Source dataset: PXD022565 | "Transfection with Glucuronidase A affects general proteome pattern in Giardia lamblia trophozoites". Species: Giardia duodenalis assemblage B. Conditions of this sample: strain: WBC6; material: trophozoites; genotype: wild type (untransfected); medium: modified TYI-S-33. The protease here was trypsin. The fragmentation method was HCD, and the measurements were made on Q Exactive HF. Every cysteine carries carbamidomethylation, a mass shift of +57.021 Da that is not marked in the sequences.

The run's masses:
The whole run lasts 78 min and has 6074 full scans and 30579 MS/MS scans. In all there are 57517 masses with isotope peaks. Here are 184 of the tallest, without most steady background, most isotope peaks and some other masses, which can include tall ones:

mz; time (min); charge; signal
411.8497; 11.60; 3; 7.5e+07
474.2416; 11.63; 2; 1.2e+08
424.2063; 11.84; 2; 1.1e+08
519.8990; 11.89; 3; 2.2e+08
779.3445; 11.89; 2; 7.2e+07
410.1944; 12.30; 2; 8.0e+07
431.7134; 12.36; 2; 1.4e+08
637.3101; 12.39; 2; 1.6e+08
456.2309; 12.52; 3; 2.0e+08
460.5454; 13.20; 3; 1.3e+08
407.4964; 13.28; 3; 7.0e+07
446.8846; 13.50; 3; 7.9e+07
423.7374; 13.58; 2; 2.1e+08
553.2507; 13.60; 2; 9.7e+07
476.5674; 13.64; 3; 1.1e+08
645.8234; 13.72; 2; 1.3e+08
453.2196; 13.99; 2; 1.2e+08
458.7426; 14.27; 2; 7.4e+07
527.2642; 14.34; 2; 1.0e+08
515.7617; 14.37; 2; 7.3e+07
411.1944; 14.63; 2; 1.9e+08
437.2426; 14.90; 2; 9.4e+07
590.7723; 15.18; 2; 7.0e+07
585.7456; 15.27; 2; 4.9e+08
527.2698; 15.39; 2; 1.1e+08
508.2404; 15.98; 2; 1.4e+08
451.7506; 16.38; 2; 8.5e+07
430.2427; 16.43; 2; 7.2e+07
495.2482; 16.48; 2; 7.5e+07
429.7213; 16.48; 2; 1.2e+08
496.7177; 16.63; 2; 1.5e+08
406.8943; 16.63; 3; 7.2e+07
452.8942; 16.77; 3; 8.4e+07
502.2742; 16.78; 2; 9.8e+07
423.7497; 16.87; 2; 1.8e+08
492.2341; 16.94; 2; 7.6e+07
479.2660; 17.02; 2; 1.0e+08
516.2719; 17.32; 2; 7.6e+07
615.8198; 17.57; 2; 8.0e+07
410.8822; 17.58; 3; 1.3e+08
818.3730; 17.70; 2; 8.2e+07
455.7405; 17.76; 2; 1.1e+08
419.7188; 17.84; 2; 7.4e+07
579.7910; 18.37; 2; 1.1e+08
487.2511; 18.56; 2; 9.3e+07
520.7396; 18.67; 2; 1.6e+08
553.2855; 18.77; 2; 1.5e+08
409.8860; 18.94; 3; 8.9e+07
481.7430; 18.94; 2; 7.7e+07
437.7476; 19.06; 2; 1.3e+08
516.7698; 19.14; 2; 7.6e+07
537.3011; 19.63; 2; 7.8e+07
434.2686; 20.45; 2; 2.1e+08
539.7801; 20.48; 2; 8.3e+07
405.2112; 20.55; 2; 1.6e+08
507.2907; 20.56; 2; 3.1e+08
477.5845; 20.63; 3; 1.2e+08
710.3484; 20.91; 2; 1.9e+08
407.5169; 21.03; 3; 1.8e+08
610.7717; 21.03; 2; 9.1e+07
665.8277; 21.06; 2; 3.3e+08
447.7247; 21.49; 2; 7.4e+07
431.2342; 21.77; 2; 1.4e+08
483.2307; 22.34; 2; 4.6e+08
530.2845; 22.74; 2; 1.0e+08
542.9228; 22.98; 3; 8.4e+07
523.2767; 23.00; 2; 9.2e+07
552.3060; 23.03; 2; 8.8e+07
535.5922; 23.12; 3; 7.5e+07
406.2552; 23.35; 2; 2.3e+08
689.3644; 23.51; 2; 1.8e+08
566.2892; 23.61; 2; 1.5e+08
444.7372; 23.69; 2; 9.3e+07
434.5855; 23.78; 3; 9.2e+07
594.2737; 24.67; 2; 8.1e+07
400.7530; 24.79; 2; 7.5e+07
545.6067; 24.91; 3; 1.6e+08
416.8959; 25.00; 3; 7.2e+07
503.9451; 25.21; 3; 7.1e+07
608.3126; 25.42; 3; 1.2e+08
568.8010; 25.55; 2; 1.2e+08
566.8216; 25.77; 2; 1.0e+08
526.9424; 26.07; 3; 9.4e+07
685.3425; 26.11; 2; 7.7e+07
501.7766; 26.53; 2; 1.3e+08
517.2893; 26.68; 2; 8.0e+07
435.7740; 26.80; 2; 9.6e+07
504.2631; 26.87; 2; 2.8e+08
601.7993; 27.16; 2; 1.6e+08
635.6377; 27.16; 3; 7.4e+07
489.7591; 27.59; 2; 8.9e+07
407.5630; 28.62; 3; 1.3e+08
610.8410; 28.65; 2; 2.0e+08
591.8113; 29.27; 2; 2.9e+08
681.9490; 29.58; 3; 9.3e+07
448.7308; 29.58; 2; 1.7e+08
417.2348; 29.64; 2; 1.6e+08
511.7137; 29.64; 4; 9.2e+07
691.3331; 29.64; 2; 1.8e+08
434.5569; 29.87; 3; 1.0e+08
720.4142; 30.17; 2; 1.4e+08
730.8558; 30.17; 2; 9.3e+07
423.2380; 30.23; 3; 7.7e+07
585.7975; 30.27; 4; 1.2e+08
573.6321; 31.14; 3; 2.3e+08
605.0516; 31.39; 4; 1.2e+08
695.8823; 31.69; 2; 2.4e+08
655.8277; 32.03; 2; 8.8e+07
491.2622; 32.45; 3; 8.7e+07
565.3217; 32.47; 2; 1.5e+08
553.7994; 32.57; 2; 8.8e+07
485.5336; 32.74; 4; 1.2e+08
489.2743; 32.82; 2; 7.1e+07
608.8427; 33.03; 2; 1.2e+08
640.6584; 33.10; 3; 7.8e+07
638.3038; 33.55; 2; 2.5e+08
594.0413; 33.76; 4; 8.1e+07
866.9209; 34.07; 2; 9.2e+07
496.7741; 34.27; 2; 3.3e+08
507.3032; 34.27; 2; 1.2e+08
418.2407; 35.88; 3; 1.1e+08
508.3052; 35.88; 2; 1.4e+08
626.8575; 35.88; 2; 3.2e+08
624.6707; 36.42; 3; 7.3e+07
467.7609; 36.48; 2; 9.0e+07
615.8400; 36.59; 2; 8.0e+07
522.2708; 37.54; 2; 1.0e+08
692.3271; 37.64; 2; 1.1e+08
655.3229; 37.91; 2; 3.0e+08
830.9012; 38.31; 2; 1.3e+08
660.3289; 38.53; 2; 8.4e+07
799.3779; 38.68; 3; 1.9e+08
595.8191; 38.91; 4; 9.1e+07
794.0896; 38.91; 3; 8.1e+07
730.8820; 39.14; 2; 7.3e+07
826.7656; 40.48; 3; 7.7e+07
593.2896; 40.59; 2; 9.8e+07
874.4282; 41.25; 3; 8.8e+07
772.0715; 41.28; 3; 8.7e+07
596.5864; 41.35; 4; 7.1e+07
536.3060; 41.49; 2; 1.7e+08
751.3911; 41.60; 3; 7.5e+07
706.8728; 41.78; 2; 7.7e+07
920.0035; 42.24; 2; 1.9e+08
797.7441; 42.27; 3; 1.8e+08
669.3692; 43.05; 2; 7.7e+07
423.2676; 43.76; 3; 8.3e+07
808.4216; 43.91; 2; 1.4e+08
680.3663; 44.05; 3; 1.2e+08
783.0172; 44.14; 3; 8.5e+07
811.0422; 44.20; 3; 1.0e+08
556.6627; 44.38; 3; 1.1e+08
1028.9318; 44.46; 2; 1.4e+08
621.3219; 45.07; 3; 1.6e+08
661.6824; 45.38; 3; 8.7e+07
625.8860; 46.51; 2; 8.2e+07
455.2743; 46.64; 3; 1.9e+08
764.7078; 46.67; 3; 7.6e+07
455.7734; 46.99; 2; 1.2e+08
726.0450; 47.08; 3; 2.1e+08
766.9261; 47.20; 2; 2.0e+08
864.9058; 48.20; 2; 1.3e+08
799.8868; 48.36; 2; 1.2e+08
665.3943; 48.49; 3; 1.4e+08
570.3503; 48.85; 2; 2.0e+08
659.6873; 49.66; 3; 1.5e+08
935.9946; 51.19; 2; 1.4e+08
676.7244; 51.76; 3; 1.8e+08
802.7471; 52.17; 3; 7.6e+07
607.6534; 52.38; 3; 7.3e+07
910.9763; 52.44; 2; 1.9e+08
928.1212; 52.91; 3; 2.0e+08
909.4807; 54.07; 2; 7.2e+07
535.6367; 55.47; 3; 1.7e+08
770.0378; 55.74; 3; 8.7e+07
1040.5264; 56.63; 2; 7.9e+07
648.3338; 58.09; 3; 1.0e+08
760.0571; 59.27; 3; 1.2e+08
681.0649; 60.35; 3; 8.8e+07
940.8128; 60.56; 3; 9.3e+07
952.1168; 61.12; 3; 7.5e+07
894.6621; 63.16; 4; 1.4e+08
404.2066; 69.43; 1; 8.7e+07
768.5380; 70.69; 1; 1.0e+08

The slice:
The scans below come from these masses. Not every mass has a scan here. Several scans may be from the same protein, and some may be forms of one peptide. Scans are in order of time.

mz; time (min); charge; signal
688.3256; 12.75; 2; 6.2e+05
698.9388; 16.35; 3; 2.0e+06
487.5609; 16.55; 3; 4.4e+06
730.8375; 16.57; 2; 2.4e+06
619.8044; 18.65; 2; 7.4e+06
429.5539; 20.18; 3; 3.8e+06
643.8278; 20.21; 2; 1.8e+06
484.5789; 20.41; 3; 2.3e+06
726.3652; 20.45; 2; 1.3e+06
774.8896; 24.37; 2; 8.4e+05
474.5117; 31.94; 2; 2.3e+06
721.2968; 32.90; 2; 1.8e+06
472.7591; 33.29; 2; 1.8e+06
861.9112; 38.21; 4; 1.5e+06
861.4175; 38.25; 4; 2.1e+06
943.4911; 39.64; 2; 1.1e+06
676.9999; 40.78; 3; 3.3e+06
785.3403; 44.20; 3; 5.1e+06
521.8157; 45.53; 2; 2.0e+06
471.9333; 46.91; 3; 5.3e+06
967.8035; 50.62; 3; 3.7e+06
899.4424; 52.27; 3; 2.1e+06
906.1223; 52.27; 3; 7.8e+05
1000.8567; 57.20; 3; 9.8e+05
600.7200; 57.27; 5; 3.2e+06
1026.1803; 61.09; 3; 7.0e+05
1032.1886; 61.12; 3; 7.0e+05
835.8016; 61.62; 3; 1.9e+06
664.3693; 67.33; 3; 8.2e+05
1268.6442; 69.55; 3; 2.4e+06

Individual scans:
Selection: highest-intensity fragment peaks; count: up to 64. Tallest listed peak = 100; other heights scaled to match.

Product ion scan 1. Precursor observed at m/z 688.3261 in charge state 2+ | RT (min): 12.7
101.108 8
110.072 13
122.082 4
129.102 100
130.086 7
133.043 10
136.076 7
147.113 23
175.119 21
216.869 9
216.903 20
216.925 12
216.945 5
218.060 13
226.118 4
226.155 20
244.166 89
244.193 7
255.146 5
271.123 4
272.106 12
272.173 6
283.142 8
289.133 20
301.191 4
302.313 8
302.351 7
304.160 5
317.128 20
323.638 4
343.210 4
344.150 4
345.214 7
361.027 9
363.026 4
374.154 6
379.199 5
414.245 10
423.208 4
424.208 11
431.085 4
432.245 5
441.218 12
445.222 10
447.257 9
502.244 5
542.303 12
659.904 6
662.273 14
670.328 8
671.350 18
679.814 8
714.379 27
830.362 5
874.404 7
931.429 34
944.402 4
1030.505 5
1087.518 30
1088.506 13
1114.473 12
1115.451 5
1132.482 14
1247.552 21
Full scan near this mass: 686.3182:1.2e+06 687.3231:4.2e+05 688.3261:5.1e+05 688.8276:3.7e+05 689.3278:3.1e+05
Annotated peaks:
147.113: y1 +K
244.166: y2 +P
345.214: y3 +T
432.245: y4 +S
714.379: y7 +PAN
874.404: y8 +C
931.429: y9 +G
1030.505: y10 +V
1087.518: y11 +G
1247.552: y12 +C
289.133: b2 +KC
445.222: b4 +GV
502.244: b5 +G
662.273: b6 +C
830.362: b8 +PA
944.402: b9 +N
1132.482: b11 +ST
129.102: y1-H2O
130.086: y1-NH3
226.155: y2-H2O
271.123: b2-H2O
272.106: b2-NH3
1114.473: b11-H2O
1115.451: b11-NH3
101.108: a1
679.814: precursor-NH3++
218.060: int(CG)
283.142: int(PAN)
317.128: int(CGV)
133.043: imm. C(cam)
What it could be: {"KCGVGCPANSTPK": 0.99}

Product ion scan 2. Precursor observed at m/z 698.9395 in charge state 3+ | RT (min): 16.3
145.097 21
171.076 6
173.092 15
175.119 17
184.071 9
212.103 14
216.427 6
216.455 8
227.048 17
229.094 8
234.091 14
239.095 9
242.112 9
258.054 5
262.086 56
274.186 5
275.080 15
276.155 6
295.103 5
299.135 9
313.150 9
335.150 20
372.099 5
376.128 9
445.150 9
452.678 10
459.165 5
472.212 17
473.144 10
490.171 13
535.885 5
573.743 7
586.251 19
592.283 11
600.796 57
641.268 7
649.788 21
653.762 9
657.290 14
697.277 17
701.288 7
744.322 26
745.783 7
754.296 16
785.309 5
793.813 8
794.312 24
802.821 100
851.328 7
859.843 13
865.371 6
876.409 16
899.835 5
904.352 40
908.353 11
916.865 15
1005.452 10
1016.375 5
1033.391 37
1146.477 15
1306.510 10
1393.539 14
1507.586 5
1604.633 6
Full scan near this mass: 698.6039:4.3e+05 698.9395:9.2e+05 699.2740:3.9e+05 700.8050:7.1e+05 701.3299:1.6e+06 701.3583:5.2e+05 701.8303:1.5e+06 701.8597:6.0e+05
Annotated peaks:
175.119: y1 +R
335.150: y2 +C
472.212: y3 +H
586.251: y4 +N
657.290: y5 +A
744.322: y6 +S
904.352: y7 +C
452.678: y7++
1033.391: y8 +E
1146.477: y9 +L
573.743: y9++
1306.510: y10 +C
653.762: y10++
1393.539: y11 +S
697.277: y11++
1507.586: y12 +N
754.296: y12++
1604.633: y13 +P
802.821: y13++
859.843: y14++ +N
916.865: y15++ +N
262.086: b2 +TC
376.128: b3 +N
490.171: b4 +N
1016.375: y8-NH3
745.783: y12-NH3++
793.813: y13-H2O++
794.312: y13-NH3++
851.328: y14-NH3++
908.353: y15-NH3++
473.144: b4-NH3
234.091: a2
212.103: int(NP)
229.094: int(NN)
275.080: int(CN)
299.135: int(PNS)
459.165: int(PNSC)
701.288: int(PNSCLE)
What it could be: {"TCNNPNSCLECSANHCR as its M+1 isotope": 0.99}

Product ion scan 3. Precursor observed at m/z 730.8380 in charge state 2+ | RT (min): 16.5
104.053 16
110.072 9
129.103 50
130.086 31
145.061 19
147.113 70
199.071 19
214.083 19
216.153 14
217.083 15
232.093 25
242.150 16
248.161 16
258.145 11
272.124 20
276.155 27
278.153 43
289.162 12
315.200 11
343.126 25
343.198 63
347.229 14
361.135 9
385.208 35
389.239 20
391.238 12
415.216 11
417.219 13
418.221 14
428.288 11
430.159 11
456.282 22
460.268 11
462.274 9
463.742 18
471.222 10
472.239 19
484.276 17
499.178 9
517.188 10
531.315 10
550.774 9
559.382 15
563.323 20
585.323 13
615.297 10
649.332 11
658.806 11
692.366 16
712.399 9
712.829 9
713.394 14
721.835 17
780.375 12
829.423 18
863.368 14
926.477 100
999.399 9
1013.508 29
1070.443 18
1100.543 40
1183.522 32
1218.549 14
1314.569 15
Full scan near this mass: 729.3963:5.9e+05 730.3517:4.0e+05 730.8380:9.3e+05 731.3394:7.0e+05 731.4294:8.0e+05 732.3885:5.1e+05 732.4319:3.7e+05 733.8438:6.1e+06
Annotated peaks:
147.113: y1 +K
278.153: y2 +M
391.238: y3 +L
462.274: y4 +A
563.323: y5 +T
692.366: y6 +E
829.423: y7 +H
415.216: y7++
926.477: y8 +P
463.742: y8++
1013.508: y9 +S
1100.543: y10 +S
550.774: y10++
615.297: y11++ +E
658.806: y12++ +S
145.061: b2 +SG
232.093: b3 +S
361.135: b4 +E
999.399: b10
1070.443: b11 +A
1183.522: b12 +L
1314.569: b13 +M
129.103: y1-H2O
130.086: y1-NH3
214.083: b3-H2O
343.126: b4-H2O
430.159: b5-H2O
517.188: b6-H2O
721.835: precursor-H2O++
199.071: int(SE-H2O)
217.083: int(SE)
272.124: int(SSP)
417.219: int(TALM)
649.332: int(PHETAL)
104.053: imm. M
110.072: imm. H
What it could be: {"SGSESSPHETALMK": 0.99}

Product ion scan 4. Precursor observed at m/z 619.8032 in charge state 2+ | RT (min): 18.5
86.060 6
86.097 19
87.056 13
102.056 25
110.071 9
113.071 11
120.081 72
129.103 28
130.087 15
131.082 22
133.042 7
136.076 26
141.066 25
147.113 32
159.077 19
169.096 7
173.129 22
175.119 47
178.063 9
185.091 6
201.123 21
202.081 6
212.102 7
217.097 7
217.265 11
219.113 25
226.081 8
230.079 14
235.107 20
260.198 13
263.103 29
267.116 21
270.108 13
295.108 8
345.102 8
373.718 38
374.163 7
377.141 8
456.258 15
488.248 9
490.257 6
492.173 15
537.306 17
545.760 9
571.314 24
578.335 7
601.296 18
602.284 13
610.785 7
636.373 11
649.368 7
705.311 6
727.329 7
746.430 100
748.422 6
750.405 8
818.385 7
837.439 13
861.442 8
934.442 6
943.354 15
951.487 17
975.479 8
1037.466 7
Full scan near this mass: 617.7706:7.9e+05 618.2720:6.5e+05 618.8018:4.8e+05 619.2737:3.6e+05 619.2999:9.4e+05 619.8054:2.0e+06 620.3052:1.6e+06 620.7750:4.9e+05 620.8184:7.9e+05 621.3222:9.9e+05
Annotated peaks:
147.113: y1 +K
260.198: y2 +I
537.306: y4 +NY
636.373: y5 +V
750.405: y6 +N
837.439: y7 +S
951.487: y8 +N
159.077: b2 +GT
129.103: y1-H2O
130.087: y1-NH3
141.066: b2-H2O
270.108: b3-H2O
131.082: a2
86.097: imm. L/I
87.056: imm. N
102.056: imm. E
136.076: imm. Y
What it could be: {"GTENSNVNYIK": 0.99}

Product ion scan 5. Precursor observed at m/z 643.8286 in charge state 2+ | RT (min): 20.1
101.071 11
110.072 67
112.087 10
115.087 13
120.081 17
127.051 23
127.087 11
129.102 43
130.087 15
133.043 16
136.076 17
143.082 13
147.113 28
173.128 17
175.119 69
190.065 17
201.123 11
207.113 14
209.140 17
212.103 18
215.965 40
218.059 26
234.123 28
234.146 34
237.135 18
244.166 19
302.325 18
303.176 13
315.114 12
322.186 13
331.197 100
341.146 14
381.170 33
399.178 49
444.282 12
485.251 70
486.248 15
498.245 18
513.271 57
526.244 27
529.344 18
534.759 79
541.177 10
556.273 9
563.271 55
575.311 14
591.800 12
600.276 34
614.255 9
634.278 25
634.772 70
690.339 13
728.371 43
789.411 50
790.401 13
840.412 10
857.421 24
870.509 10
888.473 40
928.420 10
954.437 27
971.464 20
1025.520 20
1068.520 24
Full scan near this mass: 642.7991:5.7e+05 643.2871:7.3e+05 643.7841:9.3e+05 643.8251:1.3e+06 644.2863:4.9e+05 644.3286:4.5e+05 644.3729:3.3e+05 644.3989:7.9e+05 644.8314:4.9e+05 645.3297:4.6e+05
Annotated peaks:
147.113: y1 +K
234.146: y2 +S
575.311: y5 +QNV
690.339: y6 +D
789.411: y7 +V
888.473: y8 +V
1025.520: y9 +H
513.271: y9++
399.178: b3 +NFH
498.245: b4 +V
840.412: b7 +VDQ
954.437: b8 +N
129.102: y1-H2O
130.087: y1-NH3
381.170: b3-H2O
234.123: a2
101.071: imm. Q
110.072: imm. H
120.081: imm. F
What it could be: {"NFHVVDQNVSK": 0.99}
Probable co-eluting peptide: CGPNEKDYFR/2 at m/z 643.28, with y1 175.119, b2 218.059, b3 315.114, y2 322.186, y3 485.251, y4 600.276, y5 728.371

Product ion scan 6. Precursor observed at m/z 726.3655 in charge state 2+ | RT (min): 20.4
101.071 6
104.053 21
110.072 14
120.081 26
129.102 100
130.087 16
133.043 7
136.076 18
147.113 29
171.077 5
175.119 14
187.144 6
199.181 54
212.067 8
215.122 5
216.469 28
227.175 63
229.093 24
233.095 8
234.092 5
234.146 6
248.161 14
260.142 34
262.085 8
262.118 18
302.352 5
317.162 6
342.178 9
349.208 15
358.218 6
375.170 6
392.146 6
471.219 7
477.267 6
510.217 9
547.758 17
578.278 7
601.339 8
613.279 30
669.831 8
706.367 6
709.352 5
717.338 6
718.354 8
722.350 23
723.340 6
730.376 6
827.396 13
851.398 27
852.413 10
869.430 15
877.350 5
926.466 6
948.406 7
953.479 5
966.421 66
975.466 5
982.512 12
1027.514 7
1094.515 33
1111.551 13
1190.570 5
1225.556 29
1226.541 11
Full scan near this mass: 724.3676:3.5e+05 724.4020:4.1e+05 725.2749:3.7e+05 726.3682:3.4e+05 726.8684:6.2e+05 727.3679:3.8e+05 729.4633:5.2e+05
Annotated peaks:
147.113: y1 +K
248.161: y2 +T
349.208: y3 +T
477.267: y4 +Q
722.350: y7 +GGM
851.398: y8 +E
966.421: y9 +D
1094.515: y10 +K
547.758: y10++
1225.556: y11 +M
613.279: y11++
227.175: b2 +LL
358.218: b3 +M
601.339: b5 +KD
730.376: b6 +E
975.466: b9 +GGM
129.102: y1-H2O
130.087: y1-NH3
948.406: y9-H2O
827.396: b8-NH3
199.181: a2
260.142: int(MK)
375.170: int(MKD)
101.071: imm. Q
104.053: imm. M
What it could be: {"LLMKDEGGMQTTK": 0.99}

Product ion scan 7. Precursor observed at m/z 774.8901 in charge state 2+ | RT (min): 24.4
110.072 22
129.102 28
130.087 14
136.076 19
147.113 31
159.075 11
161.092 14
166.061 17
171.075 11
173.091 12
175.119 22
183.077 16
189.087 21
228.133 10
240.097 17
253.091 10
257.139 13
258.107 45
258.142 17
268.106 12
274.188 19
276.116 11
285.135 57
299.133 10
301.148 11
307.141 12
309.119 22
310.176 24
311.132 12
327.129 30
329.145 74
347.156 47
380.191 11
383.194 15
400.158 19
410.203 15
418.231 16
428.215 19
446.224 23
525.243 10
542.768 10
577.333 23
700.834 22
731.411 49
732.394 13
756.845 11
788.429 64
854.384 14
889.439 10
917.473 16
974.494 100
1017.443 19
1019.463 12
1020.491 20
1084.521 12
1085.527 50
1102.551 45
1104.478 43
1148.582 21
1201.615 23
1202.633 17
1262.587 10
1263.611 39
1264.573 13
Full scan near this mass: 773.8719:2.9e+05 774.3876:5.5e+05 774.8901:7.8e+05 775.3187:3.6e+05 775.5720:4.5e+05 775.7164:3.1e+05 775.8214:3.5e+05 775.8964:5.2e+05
Annotated peaks:
147.113: y1 +K
310.176: y2 +Y
577.333: y5 +PGL
731.411: y7 +PG
788.429: y8 +G
917.473: y9 +E
974.494: y10 +G
1102.551: y11 +Q
1201.615: y12 +V
189.087: b2 +TS
276.116: b3 +S
347.156: b4 +A
446.224: b5 +V
129.102: y1-H2O
130.087: y1-NH3
1085.527: y11-NH3
542.768: y11-H2O++
171.075: b2-H2O
258.107: b3-H2O
329.145: b4-H2O
428.215: b5-H2O
161.092: a2
418.231: a5
159.075: int(SA)
228.133: int(VQ)
258.142: int(SAV)
136.076: imm. Y
What it could be: {"TSSAVQGEGPGPGLYK as its M+1 isotope": 0.99}

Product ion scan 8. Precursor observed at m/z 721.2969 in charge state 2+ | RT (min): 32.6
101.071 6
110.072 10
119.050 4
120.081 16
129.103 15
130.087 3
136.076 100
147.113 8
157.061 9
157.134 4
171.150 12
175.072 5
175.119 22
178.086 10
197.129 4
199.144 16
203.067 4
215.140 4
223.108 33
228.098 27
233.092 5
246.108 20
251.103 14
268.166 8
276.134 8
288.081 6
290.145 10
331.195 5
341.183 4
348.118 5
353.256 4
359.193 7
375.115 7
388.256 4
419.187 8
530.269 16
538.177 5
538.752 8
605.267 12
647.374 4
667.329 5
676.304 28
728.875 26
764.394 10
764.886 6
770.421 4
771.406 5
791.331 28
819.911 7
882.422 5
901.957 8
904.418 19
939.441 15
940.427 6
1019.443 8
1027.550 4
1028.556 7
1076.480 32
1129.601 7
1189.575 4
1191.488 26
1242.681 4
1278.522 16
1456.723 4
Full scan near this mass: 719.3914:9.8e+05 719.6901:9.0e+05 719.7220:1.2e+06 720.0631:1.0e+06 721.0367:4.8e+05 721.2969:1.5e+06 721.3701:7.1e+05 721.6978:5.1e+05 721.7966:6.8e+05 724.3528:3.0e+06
Annotated peaks:
175.119: y1 +R
290.145: y2 +D
419.187: y3 +E
605.267: y4 +W
676.304: y5 +A
791.331: y6 +D
904.418: y7 +L
1019.443: y8 +D
1191.488: y10 +DG
1278.522: y11 +S
251.103: b2 +YS
538.177: b5 +DGD
233.092: b2-H2O
348.118: b3-H2O
223.108: a2
203.067: int(SD)
288.081: int(DGD)
375.115: int(SDGD)
136.076: imm. Y
What it could be: {"YSDGDLDAWEDR": 0.99}
Probable co-eluting peptide: SSALFQAPGLIHGSQHPNSGR/3 at m/z 721.03, with b2 175.072, b3 246.108, b4 359.193, y5 530.269, y6 667.329, y8 882.422, y9 939.441, y11 1189.575

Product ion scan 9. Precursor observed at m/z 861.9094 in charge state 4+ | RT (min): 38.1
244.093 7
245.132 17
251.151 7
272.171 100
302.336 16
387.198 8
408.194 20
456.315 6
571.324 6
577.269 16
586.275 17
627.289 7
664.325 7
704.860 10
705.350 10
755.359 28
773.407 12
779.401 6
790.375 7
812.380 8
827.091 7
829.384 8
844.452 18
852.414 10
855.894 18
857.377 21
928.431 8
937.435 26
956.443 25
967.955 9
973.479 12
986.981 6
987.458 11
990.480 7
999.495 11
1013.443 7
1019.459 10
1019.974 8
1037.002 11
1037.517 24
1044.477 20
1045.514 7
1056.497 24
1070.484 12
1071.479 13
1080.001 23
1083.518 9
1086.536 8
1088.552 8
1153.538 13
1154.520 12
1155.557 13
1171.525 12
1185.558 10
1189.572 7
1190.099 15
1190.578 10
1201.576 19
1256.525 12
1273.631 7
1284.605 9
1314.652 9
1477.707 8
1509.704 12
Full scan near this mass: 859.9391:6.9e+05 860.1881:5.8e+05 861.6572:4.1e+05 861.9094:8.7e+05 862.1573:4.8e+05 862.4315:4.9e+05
Annotated peaks:
456.315: y4
973.479: y17++
1037.517: y19++ +GA
1013.443: b8
1256.525: b10 +QD
829.384: b22+++
What it could be: {"KYNFNSMQQDIGAGN[+0.9840]YSVHQTTCVQNPVLK as its M+2 isotope": 0.15, "KYNFNSMQQDIGAGNYSVHQTTCVQN[+0.9840]PVLK as its M+2 isotope": 0.10, "anything else": 0.75}

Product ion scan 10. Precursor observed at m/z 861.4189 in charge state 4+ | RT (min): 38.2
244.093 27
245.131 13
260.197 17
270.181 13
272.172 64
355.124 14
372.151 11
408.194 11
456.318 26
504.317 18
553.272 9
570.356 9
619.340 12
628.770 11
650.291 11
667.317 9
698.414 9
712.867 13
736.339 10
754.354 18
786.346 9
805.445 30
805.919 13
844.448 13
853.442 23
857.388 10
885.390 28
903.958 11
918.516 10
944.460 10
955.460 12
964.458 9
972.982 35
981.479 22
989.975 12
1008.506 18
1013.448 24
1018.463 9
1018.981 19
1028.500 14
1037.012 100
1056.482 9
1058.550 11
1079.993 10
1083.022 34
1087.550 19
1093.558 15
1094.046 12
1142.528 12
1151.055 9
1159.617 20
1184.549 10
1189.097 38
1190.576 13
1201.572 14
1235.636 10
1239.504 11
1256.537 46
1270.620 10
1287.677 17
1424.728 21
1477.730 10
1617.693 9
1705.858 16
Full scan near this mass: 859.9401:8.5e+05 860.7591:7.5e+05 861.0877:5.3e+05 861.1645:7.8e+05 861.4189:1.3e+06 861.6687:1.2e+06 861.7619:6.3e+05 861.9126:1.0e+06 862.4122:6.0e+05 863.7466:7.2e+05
Annotated peaks:
260.197: y2 +LK
456.318: y4 +PV
570.356: y5 +N
698.414: y6 +Q
1058.550: y9 +TCV
1159.617: y10 +T
1287.677: y11 +Q
1424.728: y12 +H
712.867: y12++
805.919: y14++ +SV
944.460: y16++ +NY
972.982: y17++ +G
1008.506: y18++ +A
1037.012: y19++ +G
1093.558: y20++ +I
1151.055: y21++ +D
553.272: b4
667.317: b5 +N
754.354: b6 +S
885.390: b7 +M
1013.448: b8 +Q
1256.537: b10 +QD
628.770: b10++
964.458: y17-NH3++
1028.500: y19-NH3++
1270.620: y23-NH3++
650.291: b5-NH3
736.339: b6-H2O
1239.504: b10-NH3
244.093: int(QD)
372.151: int(QQD)
What it could be: {"KYNFNSMQQDIGAGNYSVHQTTCVQNPVLK as its M+1 isotope": 0.99}

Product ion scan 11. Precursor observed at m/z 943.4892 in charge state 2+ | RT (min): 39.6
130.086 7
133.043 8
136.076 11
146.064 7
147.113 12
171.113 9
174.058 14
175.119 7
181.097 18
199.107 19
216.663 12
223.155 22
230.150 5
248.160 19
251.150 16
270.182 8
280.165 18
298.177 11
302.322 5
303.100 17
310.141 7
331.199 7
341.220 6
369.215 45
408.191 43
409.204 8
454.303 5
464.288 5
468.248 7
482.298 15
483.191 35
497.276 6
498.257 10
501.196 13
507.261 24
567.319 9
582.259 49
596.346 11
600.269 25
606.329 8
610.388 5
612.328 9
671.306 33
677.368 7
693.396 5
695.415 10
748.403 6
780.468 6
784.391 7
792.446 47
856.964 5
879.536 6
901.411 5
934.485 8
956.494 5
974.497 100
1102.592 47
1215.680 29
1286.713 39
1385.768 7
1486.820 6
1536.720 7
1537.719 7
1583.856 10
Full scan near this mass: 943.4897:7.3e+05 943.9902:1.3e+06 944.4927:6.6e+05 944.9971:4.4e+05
Annotated peaks:
147.113: y1 +K
248.160: y2 +T
408.191: y3 +C
507.261: y4 +V
606.329: y5 +V
677.368: y6 +A
748.403: y7 +A
974.497: y9 +PE
1102.592: y10 +K
1215.680: y11 +I
1286.713: y12 +A
1385.768: y13 +V
693.396: y13++
1486.820: y14 +T
792.446: y15++ +P
856.964: y16++ +E
174.058: b1 +[+42.0106]-M
303.100: b2 +E
501.196: b4 +PT
600.269: b5 +V
671.306: b6 +A
784.391: b7 +I
130.086: y1-NH3
230.150: y2-H2O
956.494: y9-H2O
483.191: b4-H2O
582.259: b5-H2O
146.064: a1
934.485: precursor-H2O++
171.113: int(VA)
181.097: int(PT-H2O)
199.107: int(PT)
270.182: int(AVV)
280.165: int(PTV-H2O)
298.177: int(PTV)
341.220: int(AAVV)
369.215: int(PTVA)
468.248: int(PEAAV)
482.298: int(PTVAI)
610.388: int(PTVAIK)
133.043: imm. C(cam)
What it could be: {"[+42.0106]-MEPTVAIKPEAAVVCTK": 0.99}

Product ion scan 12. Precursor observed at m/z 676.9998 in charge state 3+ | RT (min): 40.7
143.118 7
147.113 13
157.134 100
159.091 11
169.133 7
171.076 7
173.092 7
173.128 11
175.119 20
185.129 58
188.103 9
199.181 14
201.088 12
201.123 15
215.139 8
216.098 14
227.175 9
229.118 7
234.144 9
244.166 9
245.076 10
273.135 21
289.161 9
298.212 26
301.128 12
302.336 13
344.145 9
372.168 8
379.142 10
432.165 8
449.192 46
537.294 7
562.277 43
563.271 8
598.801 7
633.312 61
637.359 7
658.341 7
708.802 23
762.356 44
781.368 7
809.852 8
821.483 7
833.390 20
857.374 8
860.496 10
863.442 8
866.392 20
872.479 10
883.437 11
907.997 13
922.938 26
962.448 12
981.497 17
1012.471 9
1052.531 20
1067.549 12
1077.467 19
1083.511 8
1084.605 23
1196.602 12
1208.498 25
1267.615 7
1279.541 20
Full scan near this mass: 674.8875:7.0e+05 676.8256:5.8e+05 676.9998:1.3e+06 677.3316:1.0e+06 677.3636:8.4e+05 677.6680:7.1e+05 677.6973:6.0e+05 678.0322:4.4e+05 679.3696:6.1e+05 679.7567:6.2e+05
Annotated peaks:
175.119: y1 +R
289.161: y2 +N
449.192: y3 +C
562.277: y4 +L
633.312: y5 +A
762.356: y6 +E
833.390: y7 +A
962.448: y8 +E
1077.467: y9 +D
1208.498: y10 +M
1279.541: y11 +A
708.802: y12++ +H
809.852: y14++ +TT
866.392: y15++ +L
922.938: y16++ +L
185.129: b2 +AI
298.212: b3 +L
821.483: b8
1067.549: b10 +MD
1196.602: b11 +E
598.801: b11++
432.165: y3-NH3
157.134: a2
173.092: int(EA-CO)
199.181: int(IL-CO)
201.088: int(EA)
215.139: int(LT)
227.175: int(IL)
245.076: int(DE)
What it could be: {"AILLTTHAMDEAEALCNR": 0.99}

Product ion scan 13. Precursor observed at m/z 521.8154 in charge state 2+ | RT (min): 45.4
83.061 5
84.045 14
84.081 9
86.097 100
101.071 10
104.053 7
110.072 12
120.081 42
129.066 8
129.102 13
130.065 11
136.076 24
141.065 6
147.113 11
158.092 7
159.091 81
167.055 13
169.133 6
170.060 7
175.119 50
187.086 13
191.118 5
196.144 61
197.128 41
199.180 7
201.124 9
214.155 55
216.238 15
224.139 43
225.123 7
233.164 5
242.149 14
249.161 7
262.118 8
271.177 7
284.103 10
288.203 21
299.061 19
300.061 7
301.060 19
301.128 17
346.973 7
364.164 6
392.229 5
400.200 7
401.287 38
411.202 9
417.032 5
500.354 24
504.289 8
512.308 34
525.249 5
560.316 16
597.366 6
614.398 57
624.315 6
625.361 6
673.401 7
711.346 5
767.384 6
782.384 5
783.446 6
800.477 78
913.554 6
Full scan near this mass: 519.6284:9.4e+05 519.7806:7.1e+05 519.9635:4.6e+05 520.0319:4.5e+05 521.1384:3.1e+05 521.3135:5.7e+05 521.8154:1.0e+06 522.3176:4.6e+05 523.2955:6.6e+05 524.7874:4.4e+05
Annotated peaks:
175.119: y1 +R
288.203: y2 +L
401.287: y3 +I
500.354: y4 +V
614.398: y5 +N
800.477: y6 +W
913.554: y7 +L
242.149: b2 +QL
158.092: y1-NH3
271.177: y2-NH3
597.366: y5-NH3
783.446: y6-NH3
392.229: y6-NH3++
224.139: b2-H2O
225.123: b2-NH3
411.202: b3-NH3
525.249: b4-NH3
624.315: b5-NH3
101.071: a1
214.155: a2
512.308: precursor-H2O++
301.128: int(WN)
400.200: int(WNV)
84.045: imm. Q-NH3
86.097: imm. L/I
159.091: imm. W
What it could be: {"QLWNVILR as its M+1 isotope": 0.99}

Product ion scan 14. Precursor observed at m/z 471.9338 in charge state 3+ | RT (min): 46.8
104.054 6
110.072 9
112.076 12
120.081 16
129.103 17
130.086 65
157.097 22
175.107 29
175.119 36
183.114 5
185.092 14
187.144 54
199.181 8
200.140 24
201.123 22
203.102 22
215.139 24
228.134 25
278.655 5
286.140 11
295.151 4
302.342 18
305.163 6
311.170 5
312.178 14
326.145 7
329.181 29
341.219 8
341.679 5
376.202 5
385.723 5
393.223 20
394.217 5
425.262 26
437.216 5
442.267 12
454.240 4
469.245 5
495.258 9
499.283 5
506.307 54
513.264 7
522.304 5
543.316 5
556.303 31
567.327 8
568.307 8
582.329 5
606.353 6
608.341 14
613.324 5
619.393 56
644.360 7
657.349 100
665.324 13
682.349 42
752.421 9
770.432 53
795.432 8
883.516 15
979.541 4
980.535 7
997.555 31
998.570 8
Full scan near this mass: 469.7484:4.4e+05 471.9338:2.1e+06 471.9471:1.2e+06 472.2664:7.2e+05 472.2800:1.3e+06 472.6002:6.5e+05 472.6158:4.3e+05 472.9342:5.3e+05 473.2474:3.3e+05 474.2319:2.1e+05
Annotated peaks:
175.119: y1 +R
312.178: y2 +H
425.262: y3 +L
556.303: y4 +M
278.655: y4++
657.349: y5 +T
329.181: y5++
770.432: y6 +L
385.723: y6++
883.516: y7 +I
442.267: y7++
997.555: y8 +N
499.283: y8++
606.353: y10++ +TI
203.102: b2 +TT
644.360: b6
295.151: y2-NH3
752.421: y6-H2O
979.541: y8-H2O
980.535: y8-NH3
185.092: b2-H2O
286.140: b3-H2O
513.264: b5-H2O
175.107: a2
187.144: int(TI-CO)
200.140: int(IN-CO)
215.139: int(TI)
228.134: int(IN)
341.219: int(INI)
104.054: imm. M
110.072: imm. H
What it could be: {"TTTINILTMLHR": 0.99}

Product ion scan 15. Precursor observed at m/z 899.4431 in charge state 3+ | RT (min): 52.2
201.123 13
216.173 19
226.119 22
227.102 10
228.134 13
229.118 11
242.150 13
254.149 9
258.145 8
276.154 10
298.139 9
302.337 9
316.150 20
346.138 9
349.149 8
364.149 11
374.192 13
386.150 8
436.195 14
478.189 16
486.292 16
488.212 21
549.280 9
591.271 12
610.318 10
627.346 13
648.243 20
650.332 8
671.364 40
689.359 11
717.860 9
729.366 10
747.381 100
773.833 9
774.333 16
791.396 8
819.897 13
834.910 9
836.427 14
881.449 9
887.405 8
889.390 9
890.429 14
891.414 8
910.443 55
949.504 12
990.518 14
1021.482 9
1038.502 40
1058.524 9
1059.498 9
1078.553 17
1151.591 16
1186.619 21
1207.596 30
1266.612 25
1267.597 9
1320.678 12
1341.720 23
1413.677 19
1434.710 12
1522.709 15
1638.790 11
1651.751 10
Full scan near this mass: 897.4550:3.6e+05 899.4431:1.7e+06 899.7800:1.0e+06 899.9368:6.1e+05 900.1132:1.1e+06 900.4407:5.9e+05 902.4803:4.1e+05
Annotated peaks:
436.195: y3 +TCR
549.280: y4 +L
650.332: y5 +T
747.381: y6 +P
374.192: y6++
910.443: y7 +Y
1038.502: y8 +Q
1151.591: y9 +I
1266.612: y10 +D
1413.677: y11 +F
1638.790: y13 +PQ
819.897: y13++
627.346: b6
1058.524: b10
729.366: y6-H2O
1021.482: y8-NH3
254.149: b3-H2O
610.318: b6-NH3
386.150: int(CPQ)
488.212: int(PQFD)
What it could be: {"ASIQNITGICPQFDIQYPTLTCR": 0.99}

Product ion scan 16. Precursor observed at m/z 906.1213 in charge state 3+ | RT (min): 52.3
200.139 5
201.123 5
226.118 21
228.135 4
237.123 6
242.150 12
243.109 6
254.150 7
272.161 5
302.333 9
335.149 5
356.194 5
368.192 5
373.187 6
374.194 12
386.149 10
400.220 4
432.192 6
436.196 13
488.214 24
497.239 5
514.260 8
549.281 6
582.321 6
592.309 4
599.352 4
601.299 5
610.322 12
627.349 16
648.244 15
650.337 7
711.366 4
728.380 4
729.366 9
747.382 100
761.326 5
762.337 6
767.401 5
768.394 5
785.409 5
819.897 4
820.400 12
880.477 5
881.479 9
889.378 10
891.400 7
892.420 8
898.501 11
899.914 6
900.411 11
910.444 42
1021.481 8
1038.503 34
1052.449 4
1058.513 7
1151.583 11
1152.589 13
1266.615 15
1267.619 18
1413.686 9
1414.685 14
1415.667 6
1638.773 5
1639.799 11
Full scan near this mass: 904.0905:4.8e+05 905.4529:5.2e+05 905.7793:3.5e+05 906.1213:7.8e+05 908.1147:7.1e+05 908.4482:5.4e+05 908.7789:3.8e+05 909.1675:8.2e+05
Annotated peaks:
335.149: y2 +CR
436.196: y3 +T
549.281: y4 +L
747.382: y6 +PT
374.194: y6++
910.444: y7 +Y
892.420: y14++
729.366: y6-H2O
254.150: int(TGI-H2O)
272.161: int(TGI)
373.187: int(PQF)
386.149: int(CPQ)
432.192: int(TGIC)
488.214: int(PQFD)
601.299: int(PQFDI)
What it could be: {"AYIQSVTGICPQFDILYPTLTCR": 0.90}

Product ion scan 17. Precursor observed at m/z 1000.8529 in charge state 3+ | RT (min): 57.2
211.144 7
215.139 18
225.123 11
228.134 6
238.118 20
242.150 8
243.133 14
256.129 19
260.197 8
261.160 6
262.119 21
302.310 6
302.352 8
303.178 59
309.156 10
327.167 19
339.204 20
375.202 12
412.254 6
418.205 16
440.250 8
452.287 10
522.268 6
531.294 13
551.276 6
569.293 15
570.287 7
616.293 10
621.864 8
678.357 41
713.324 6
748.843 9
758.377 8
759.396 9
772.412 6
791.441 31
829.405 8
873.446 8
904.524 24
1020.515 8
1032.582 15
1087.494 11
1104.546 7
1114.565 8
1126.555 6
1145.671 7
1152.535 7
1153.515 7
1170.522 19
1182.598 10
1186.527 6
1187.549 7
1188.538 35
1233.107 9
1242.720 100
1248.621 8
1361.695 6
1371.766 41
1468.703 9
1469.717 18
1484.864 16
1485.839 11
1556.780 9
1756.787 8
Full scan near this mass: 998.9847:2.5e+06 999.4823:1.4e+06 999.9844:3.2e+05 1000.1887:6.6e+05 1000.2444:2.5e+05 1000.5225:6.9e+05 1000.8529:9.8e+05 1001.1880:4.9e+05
Annotated peaks:
303.178: y2 +QR
418.205: y3 +D
531.294: y4 +L
678.357: y5 +F
791.441: y6 +I
904.524: y7 +L
1032.582: y8 +Q
1145.671: y9 +L
1242.720: y10 +P
621.864: y10++
1371.766: y11 +E
243.133: b2 +EL
829.405: b7
1087.494: b9 +EE
1188.538: b10 +T
1104.546: b20++
225.123: b2-H2O
1170.522: b10-H2O
713.324: b13-H2O++
748.843: b14-H2O++
215.139: a2
211.144: int(PL)
238.118: int(TPG-H2O)
242.150: int(LQ)
256.129: int(TPG)
261.160: int(IF)
327.167: int(PGTA)
339.204: int(PLQ)
440.250: int(PGTAI)
452.287: int(PLQL)
569.293: int(PGTAIE)
What it could be: {"ELDSQKQEETPGTAIEPLQLIFLDQR as its M+2 isotope": 0.90}

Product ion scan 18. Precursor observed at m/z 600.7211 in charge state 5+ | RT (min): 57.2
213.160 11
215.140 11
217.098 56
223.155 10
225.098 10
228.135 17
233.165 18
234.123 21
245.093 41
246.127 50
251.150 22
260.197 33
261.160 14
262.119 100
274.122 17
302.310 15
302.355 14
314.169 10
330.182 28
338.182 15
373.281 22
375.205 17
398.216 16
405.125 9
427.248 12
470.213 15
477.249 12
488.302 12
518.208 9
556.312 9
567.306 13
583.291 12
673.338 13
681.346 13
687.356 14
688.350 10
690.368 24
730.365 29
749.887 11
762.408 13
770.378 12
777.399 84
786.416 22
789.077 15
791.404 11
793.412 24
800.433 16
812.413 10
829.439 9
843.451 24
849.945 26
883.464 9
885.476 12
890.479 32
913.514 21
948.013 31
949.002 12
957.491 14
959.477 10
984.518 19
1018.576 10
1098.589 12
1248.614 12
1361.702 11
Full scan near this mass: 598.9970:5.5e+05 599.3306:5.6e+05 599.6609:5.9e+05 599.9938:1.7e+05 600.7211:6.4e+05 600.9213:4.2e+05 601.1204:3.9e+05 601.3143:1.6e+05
Annotated peaks:
260.197: y2 +LK
373.281: y3 +I
488.302: y4 +D
690.368: y6 +SD
777.399: y7 +S
890.479: y8 +L
1018.576: y9 +K
567.306: y10++ +D
1248.614: y11 +D
1361.702: y12 +L
749.887: y13++ +H
793.412: y14++ +S
849.945: y15++ +L
948.013: y17++ +PV
262.119: b2 +FN
375.205: b3 +I
829.439: b7
673.338: y6-NH3
245.093: b2-NH3
812.413: b7-NH3
959.477: b8-NH3
234.123: a2
213.160: int(VL)
223.155: int(LH-CO)
225.098: int(SH)
228.135: int(NI)
233.165: int(IF-CO)
251.150: int(LH)
261.160: int(IF)
338.182: int(LSH)
398.216: int(FLH)
405.125: int(SSDD)
470.213: int(HGFQ)
What it could be: {"FNIFLHGFQPVLSHLDDKLSSDDILK as its M+1 isotope": 0.99}

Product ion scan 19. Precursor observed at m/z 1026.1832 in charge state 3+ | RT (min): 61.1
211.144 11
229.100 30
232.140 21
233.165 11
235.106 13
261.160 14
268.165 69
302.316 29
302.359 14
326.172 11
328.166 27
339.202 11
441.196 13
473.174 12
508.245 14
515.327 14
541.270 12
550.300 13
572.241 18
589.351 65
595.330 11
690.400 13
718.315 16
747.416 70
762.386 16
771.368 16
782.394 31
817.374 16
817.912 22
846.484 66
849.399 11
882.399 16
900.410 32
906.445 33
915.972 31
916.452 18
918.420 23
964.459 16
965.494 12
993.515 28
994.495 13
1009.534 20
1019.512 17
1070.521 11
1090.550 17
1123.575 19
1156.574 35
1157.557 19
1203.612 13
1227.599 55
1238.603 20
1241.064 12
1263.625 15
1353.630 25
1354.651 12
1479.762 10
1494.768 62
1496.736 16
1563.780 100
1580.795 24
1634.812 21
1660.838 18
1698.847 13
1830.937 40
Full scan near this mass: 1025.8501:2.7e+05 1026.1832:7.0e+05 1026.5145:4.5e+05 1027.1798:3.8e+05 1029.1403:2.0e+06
Annotated peaks:
232.140: y2 +GR
589.351: y5 +PFL
690.400: y6 +T
747.416: y7 +G
846.484: y8 +V
1009.534: y9 +Y
1123.575: y10 +N
1238.603: y11 +D
1353.630: y12 +D
1563.780: y14 +PL
782.394: y14++
1634.812: y15 +A
817.912: y15++
1830.937: y17 +PV
915.972: y17++
965.494: y18++ +V
718.315: b6
918.420: b8 +SL
473.174: b4-NH3
572.241: b5-NH3
900.410: b8-H2O
211.144: int(LP)
229.100: int(PM)
233.165: int(FL-CO)
261.160: int(FL)
268.165: int(PVA)
326.172: int(PLD)
328.166: int(PMV)
441.196: int(PLDD)
595.330: int(PMVPVA)
What it could be: {"QTEMVESLPMVPVAPLDDNYVGTPFLGR as its M+1 isotope": 0.99}

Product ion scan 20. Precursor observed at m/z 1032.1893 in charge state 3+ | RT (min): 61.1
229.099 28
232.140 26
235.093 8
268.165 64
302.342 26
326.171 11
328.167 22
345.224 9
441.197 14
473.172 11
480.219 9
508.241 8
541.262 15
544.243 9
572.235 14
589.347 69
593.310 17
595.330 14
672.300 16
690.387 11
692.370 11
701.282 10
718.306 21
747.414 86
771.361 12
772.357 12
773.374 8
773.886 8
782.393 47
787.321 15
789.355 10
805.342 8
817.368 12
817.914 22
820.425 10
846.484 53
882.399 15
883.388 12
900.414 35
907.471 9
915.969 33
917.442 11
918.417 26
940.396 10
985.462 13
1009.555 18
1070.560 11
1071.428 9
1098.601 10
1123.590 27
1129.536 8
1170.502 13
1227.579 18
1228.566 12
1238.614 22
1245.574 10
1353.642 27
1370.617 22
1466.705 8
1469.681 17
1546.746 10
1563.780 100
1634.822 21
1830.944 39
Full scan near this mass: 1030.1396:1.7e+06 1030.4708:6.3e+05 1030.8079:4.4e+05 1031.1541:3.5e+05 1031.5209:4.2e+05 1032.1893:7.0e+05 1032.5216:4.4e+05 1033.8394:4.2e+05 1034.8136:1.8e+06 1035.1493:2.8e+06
Annotated peaks:
232.140: y2 +GR
345.224: y3 +L
589.347: y5 +PF
690.387: y6 +T
747.414: y7 +G
846.484: y8 +V
1009.555: y9 +Y
1123.590: y10 +N
1238.614: y11 +D
1353.642: y12 +D
1466.705: y13 +L
1563.780: y14 +P
782.393: y14++
1634.822: y15 +A
817.914: y15++
1830.944: y17 +PV
915.969: y17++
718.306: b6
805.342: b7 +S
918.417: b8 +L
1546.746: y14-NH3
773.886: y14-NH3++
907.471: y17-NH3++
473.172: b4-NH3
572.235: b5-NH3
701.282: b6-NH3
787.321: b7-H2O
900.414: b8-H2O
268.165: int(PVA)
326.171: int(PLD)
441.197: int(PLDD)
What it could be: {"QTEMVESLPM[+15.9949]VPVAPLDDNYVGTPFLGR as its M+3 isotope": 0.90}

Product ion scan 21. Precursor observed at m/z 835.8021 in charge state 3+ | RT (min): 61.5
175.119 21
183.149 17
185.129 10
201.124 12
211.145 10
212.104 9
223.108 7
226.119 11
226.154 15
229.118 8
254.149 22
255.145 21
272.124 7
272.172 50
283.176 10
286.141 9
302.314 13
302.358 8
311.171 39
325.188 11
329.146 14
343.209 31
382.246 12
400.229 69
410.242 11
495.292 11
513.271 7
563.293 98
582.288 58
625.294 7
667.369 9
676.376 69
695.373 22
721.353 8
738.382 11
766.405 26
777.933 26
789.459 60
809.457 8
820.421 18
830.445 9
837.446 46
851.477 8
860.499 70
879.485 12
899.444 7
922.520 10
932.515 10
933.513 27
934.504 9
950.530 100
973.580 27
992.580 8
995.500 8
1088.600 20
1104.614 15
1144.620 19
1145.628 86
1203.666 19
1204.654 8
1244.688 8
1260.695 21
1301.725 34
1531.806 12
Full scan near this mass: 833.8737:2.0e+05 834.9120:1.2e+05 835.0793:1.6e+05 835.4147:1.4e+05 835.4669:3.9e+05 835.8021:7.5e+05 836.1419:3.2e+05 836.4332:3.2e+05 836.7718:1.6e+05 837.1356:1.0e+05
Annotated peaks:
175.119: y1 +R
272.172: y2 +P
343.209: y3 +A
400.229: y4 +G
563.293: y5 +Y
676.376: y6 +L
789.459: y7 +L
860.499: y8 +A
973.580: y9 +L
1088.600: y10 +D
1145.628: y11 +G
1244.688: y12 +V
1301.725: y13 +G
777.933: y16++ +PGV
495.292: b5
738.382: b7 +NE
837.446: b8 +V
950.530: b9 +L
1104.614: b11 +PG
1203.666: b12 +V
1260.695: b13 +G
1531.806: b16 +VGD
255.145: y2-NH3
721.353: b7-NH3
820.421: b8-NH3
932.515: b9-H2O
933.513: b9-NH3
183.149: int(LP-CO)
185.129: int(LA)
201.124: int(EV-CO)
211.145: int(LP)
226.119: int(PQ)
229.118: int(EV)
254.149: int(PGV)
272.124: int(VGD)
286.141: int(GDL)
311.171: int(PGVG)
325.188: int(PQV)
329.146: int(GVGD)
410.242: int(PGVGV)
What it could be: {"LGPQVNEVLPGVGVGDLALLYGAPR as its M+1 isotope": 0.99}

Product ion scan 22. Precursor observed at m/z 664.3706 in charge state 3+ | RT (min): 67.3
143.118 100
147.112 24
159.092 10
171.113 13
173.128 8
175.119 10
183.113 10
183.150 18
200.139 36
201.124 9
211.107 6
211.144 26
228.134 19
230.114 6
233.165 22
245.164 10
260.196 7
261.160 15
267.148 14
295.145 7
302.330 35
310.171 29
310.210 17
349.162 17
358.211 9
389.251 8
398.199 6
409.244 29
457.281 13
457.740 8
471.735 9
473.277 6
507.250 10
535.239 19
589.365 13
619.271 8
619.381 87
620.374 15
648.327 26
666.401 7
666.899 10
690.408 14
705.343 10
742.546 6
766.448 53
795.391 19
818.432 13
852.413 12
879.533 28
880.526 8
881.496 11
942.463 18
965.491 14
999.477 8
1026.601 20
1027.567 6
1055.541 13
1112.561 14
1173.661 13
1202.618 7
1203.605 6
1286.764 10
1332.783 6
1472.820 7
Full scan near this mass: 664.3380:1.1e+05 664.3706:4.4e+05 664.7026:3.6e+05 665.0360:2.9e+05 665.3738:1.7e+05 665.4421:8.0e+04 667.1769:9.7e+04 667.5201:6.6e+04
Annotated peaks:
147.112: y1 +K
310.171: y2 +Y
409.244: y3 +V
619.381: y5 +PI
766.448: y6 +F
879.533: y7 +L
1026.601: y8 +F
1173.661: y9 +F
1286.764: y10 +L
1472.820: y11 +W
171.113: b2 +GI
705.343: b6
818.432: b7 +L
965.491: b8 +F
1112.561: b9 +F
143.118: a2
183.150: int(IP-CO)
211.144: int(IP)
233.165: int(LF-CO)
261.160: int(LF)
267.148: int(FF-CO)
295.145: int(FF)
310.210: int(PIV)
349.162: int(PNH)
358.211: int(LFP)
457.281: int(FPIV)
473.277: int(PIVY)
535.239: int(PNHW)
648.327: int(PNHWL)
795.391: int(PNHWLF)
159.092: imm. W
What it could be: {"GIPNHWLFFLFPIVYK": 0.99}

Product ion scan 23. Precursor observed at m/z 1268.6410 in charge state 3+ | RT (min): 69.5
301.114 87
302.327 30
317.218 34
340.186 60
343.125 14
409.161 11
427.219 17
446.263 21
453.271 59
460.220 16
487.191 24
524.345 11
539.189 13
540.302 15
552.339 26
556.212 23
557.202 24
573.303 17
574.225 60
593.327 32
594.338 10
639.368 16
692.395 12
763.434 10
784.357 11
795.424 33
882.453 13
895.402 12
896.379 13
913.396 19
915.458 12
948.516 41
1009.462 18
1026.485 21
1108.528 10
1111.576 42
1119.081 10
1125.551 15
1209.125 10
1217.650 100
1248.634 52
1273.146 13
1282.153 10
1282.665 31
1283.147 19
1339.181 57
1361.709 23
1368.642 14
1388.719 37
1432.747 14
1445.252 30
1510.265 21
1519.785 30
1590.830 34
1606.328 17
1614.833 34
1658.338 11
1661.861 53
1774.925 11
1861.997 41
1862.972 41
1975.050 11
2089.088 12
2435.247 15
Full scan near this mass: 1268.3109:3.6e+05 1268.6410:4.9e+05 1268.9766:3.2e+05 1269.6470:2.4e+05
Annotated peaks: -
What it could be: unidentified

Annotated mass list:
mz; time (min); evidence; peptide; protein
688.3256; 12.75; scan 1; KCGVGCPANSTPK; -
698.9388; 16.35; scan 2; TCNNPNSCLECSANHCR as its M+1 isotope; -
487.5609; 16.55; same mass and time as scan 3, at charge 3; SGSESSPHETALMK; -
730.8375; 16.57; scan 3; SGSESSPHETALMK; -
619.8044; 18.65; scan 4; GTENSNVNYIK; -
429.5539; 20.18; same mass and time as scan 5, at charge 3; NFHVVDQNVSK; -
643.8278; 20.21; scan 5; NFHVVDQNVSK; -
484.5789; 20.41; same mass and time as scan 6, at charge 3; LLMKDEGGMQTTK; -
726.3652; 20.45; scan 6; LLMKDEGGMQTTK; -
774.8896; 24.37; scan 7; TSSAVQGEGPGPGLYK as its M+1 isotope; -
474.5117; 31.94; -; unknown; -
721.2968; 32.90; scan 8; YSDGDLDAWEDR; -
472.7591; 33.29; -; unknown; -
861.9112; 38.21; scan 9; KYNFNSMQQDIGAGN[+0.9840]YSVHQTTCVQNPVLK as its M+2 isotope (only a guess); -
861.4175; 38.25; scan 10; KYNFNSMQQDIGAGNYSVHQTTCVQNPVLK as its M+1 isotope; -
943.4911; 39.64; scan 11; [+42.0106]-MEPTVAIKPEAAVVCTK; -
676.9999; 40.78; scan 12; AILLTTHAMDEAEALCNR; ABC transporter family protein (A0A132NU28)
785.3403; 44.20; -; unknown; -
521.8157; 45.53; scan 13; QLWNVILR as its M+1 isotope; ABC transporter family protein (A0A132NU28)
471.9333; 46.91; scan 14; TTTINILTMLHR; ABC transporter family protein (A0A132NU28)
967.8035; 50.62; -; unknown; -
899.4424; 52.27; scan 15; ASIQNITGICPQFDIQYPTLTCR; ABC transporter family protein (A0A132NU28)
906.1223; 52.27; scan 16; AYIQSVTGICPQFDILYPTLTCR; a variant or close relative of ABC transporter family protein (A0A132NU28)
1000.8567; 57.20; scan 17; ELDSQKQEETPGTAIEPLQLIFLDQR as its M+2 isotope; -
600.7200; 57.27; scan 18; FNIFLHGFQPVLSHLDDKLSSDDILK as its M+1 isotope; -
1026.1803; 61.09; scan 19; QTEMVESLPMVPVAPLDDNYVGTPFLGR as its M+1 isotope; -
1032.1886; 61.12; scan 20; QTEMVESLPM[+15.9949]VPVAPLDDNYVGTPFLGR as its M+3 isotope; -
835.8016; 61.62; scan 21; LGPQVNEVLPGVGVGDLALLYGAPR as its M+1 isotope; -
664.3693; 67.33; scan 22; GIPNHWLFFLFPIVYK; ABC transporter family protein (A0A132NU28)
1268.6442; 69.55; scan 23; unknown; -

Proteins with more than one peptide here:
- Scans 12, 13, 14, 15, 16 and 22: 6 peptides of ABC transporter family protein (QR46_2440, A0A132NU28) or of its close relatives.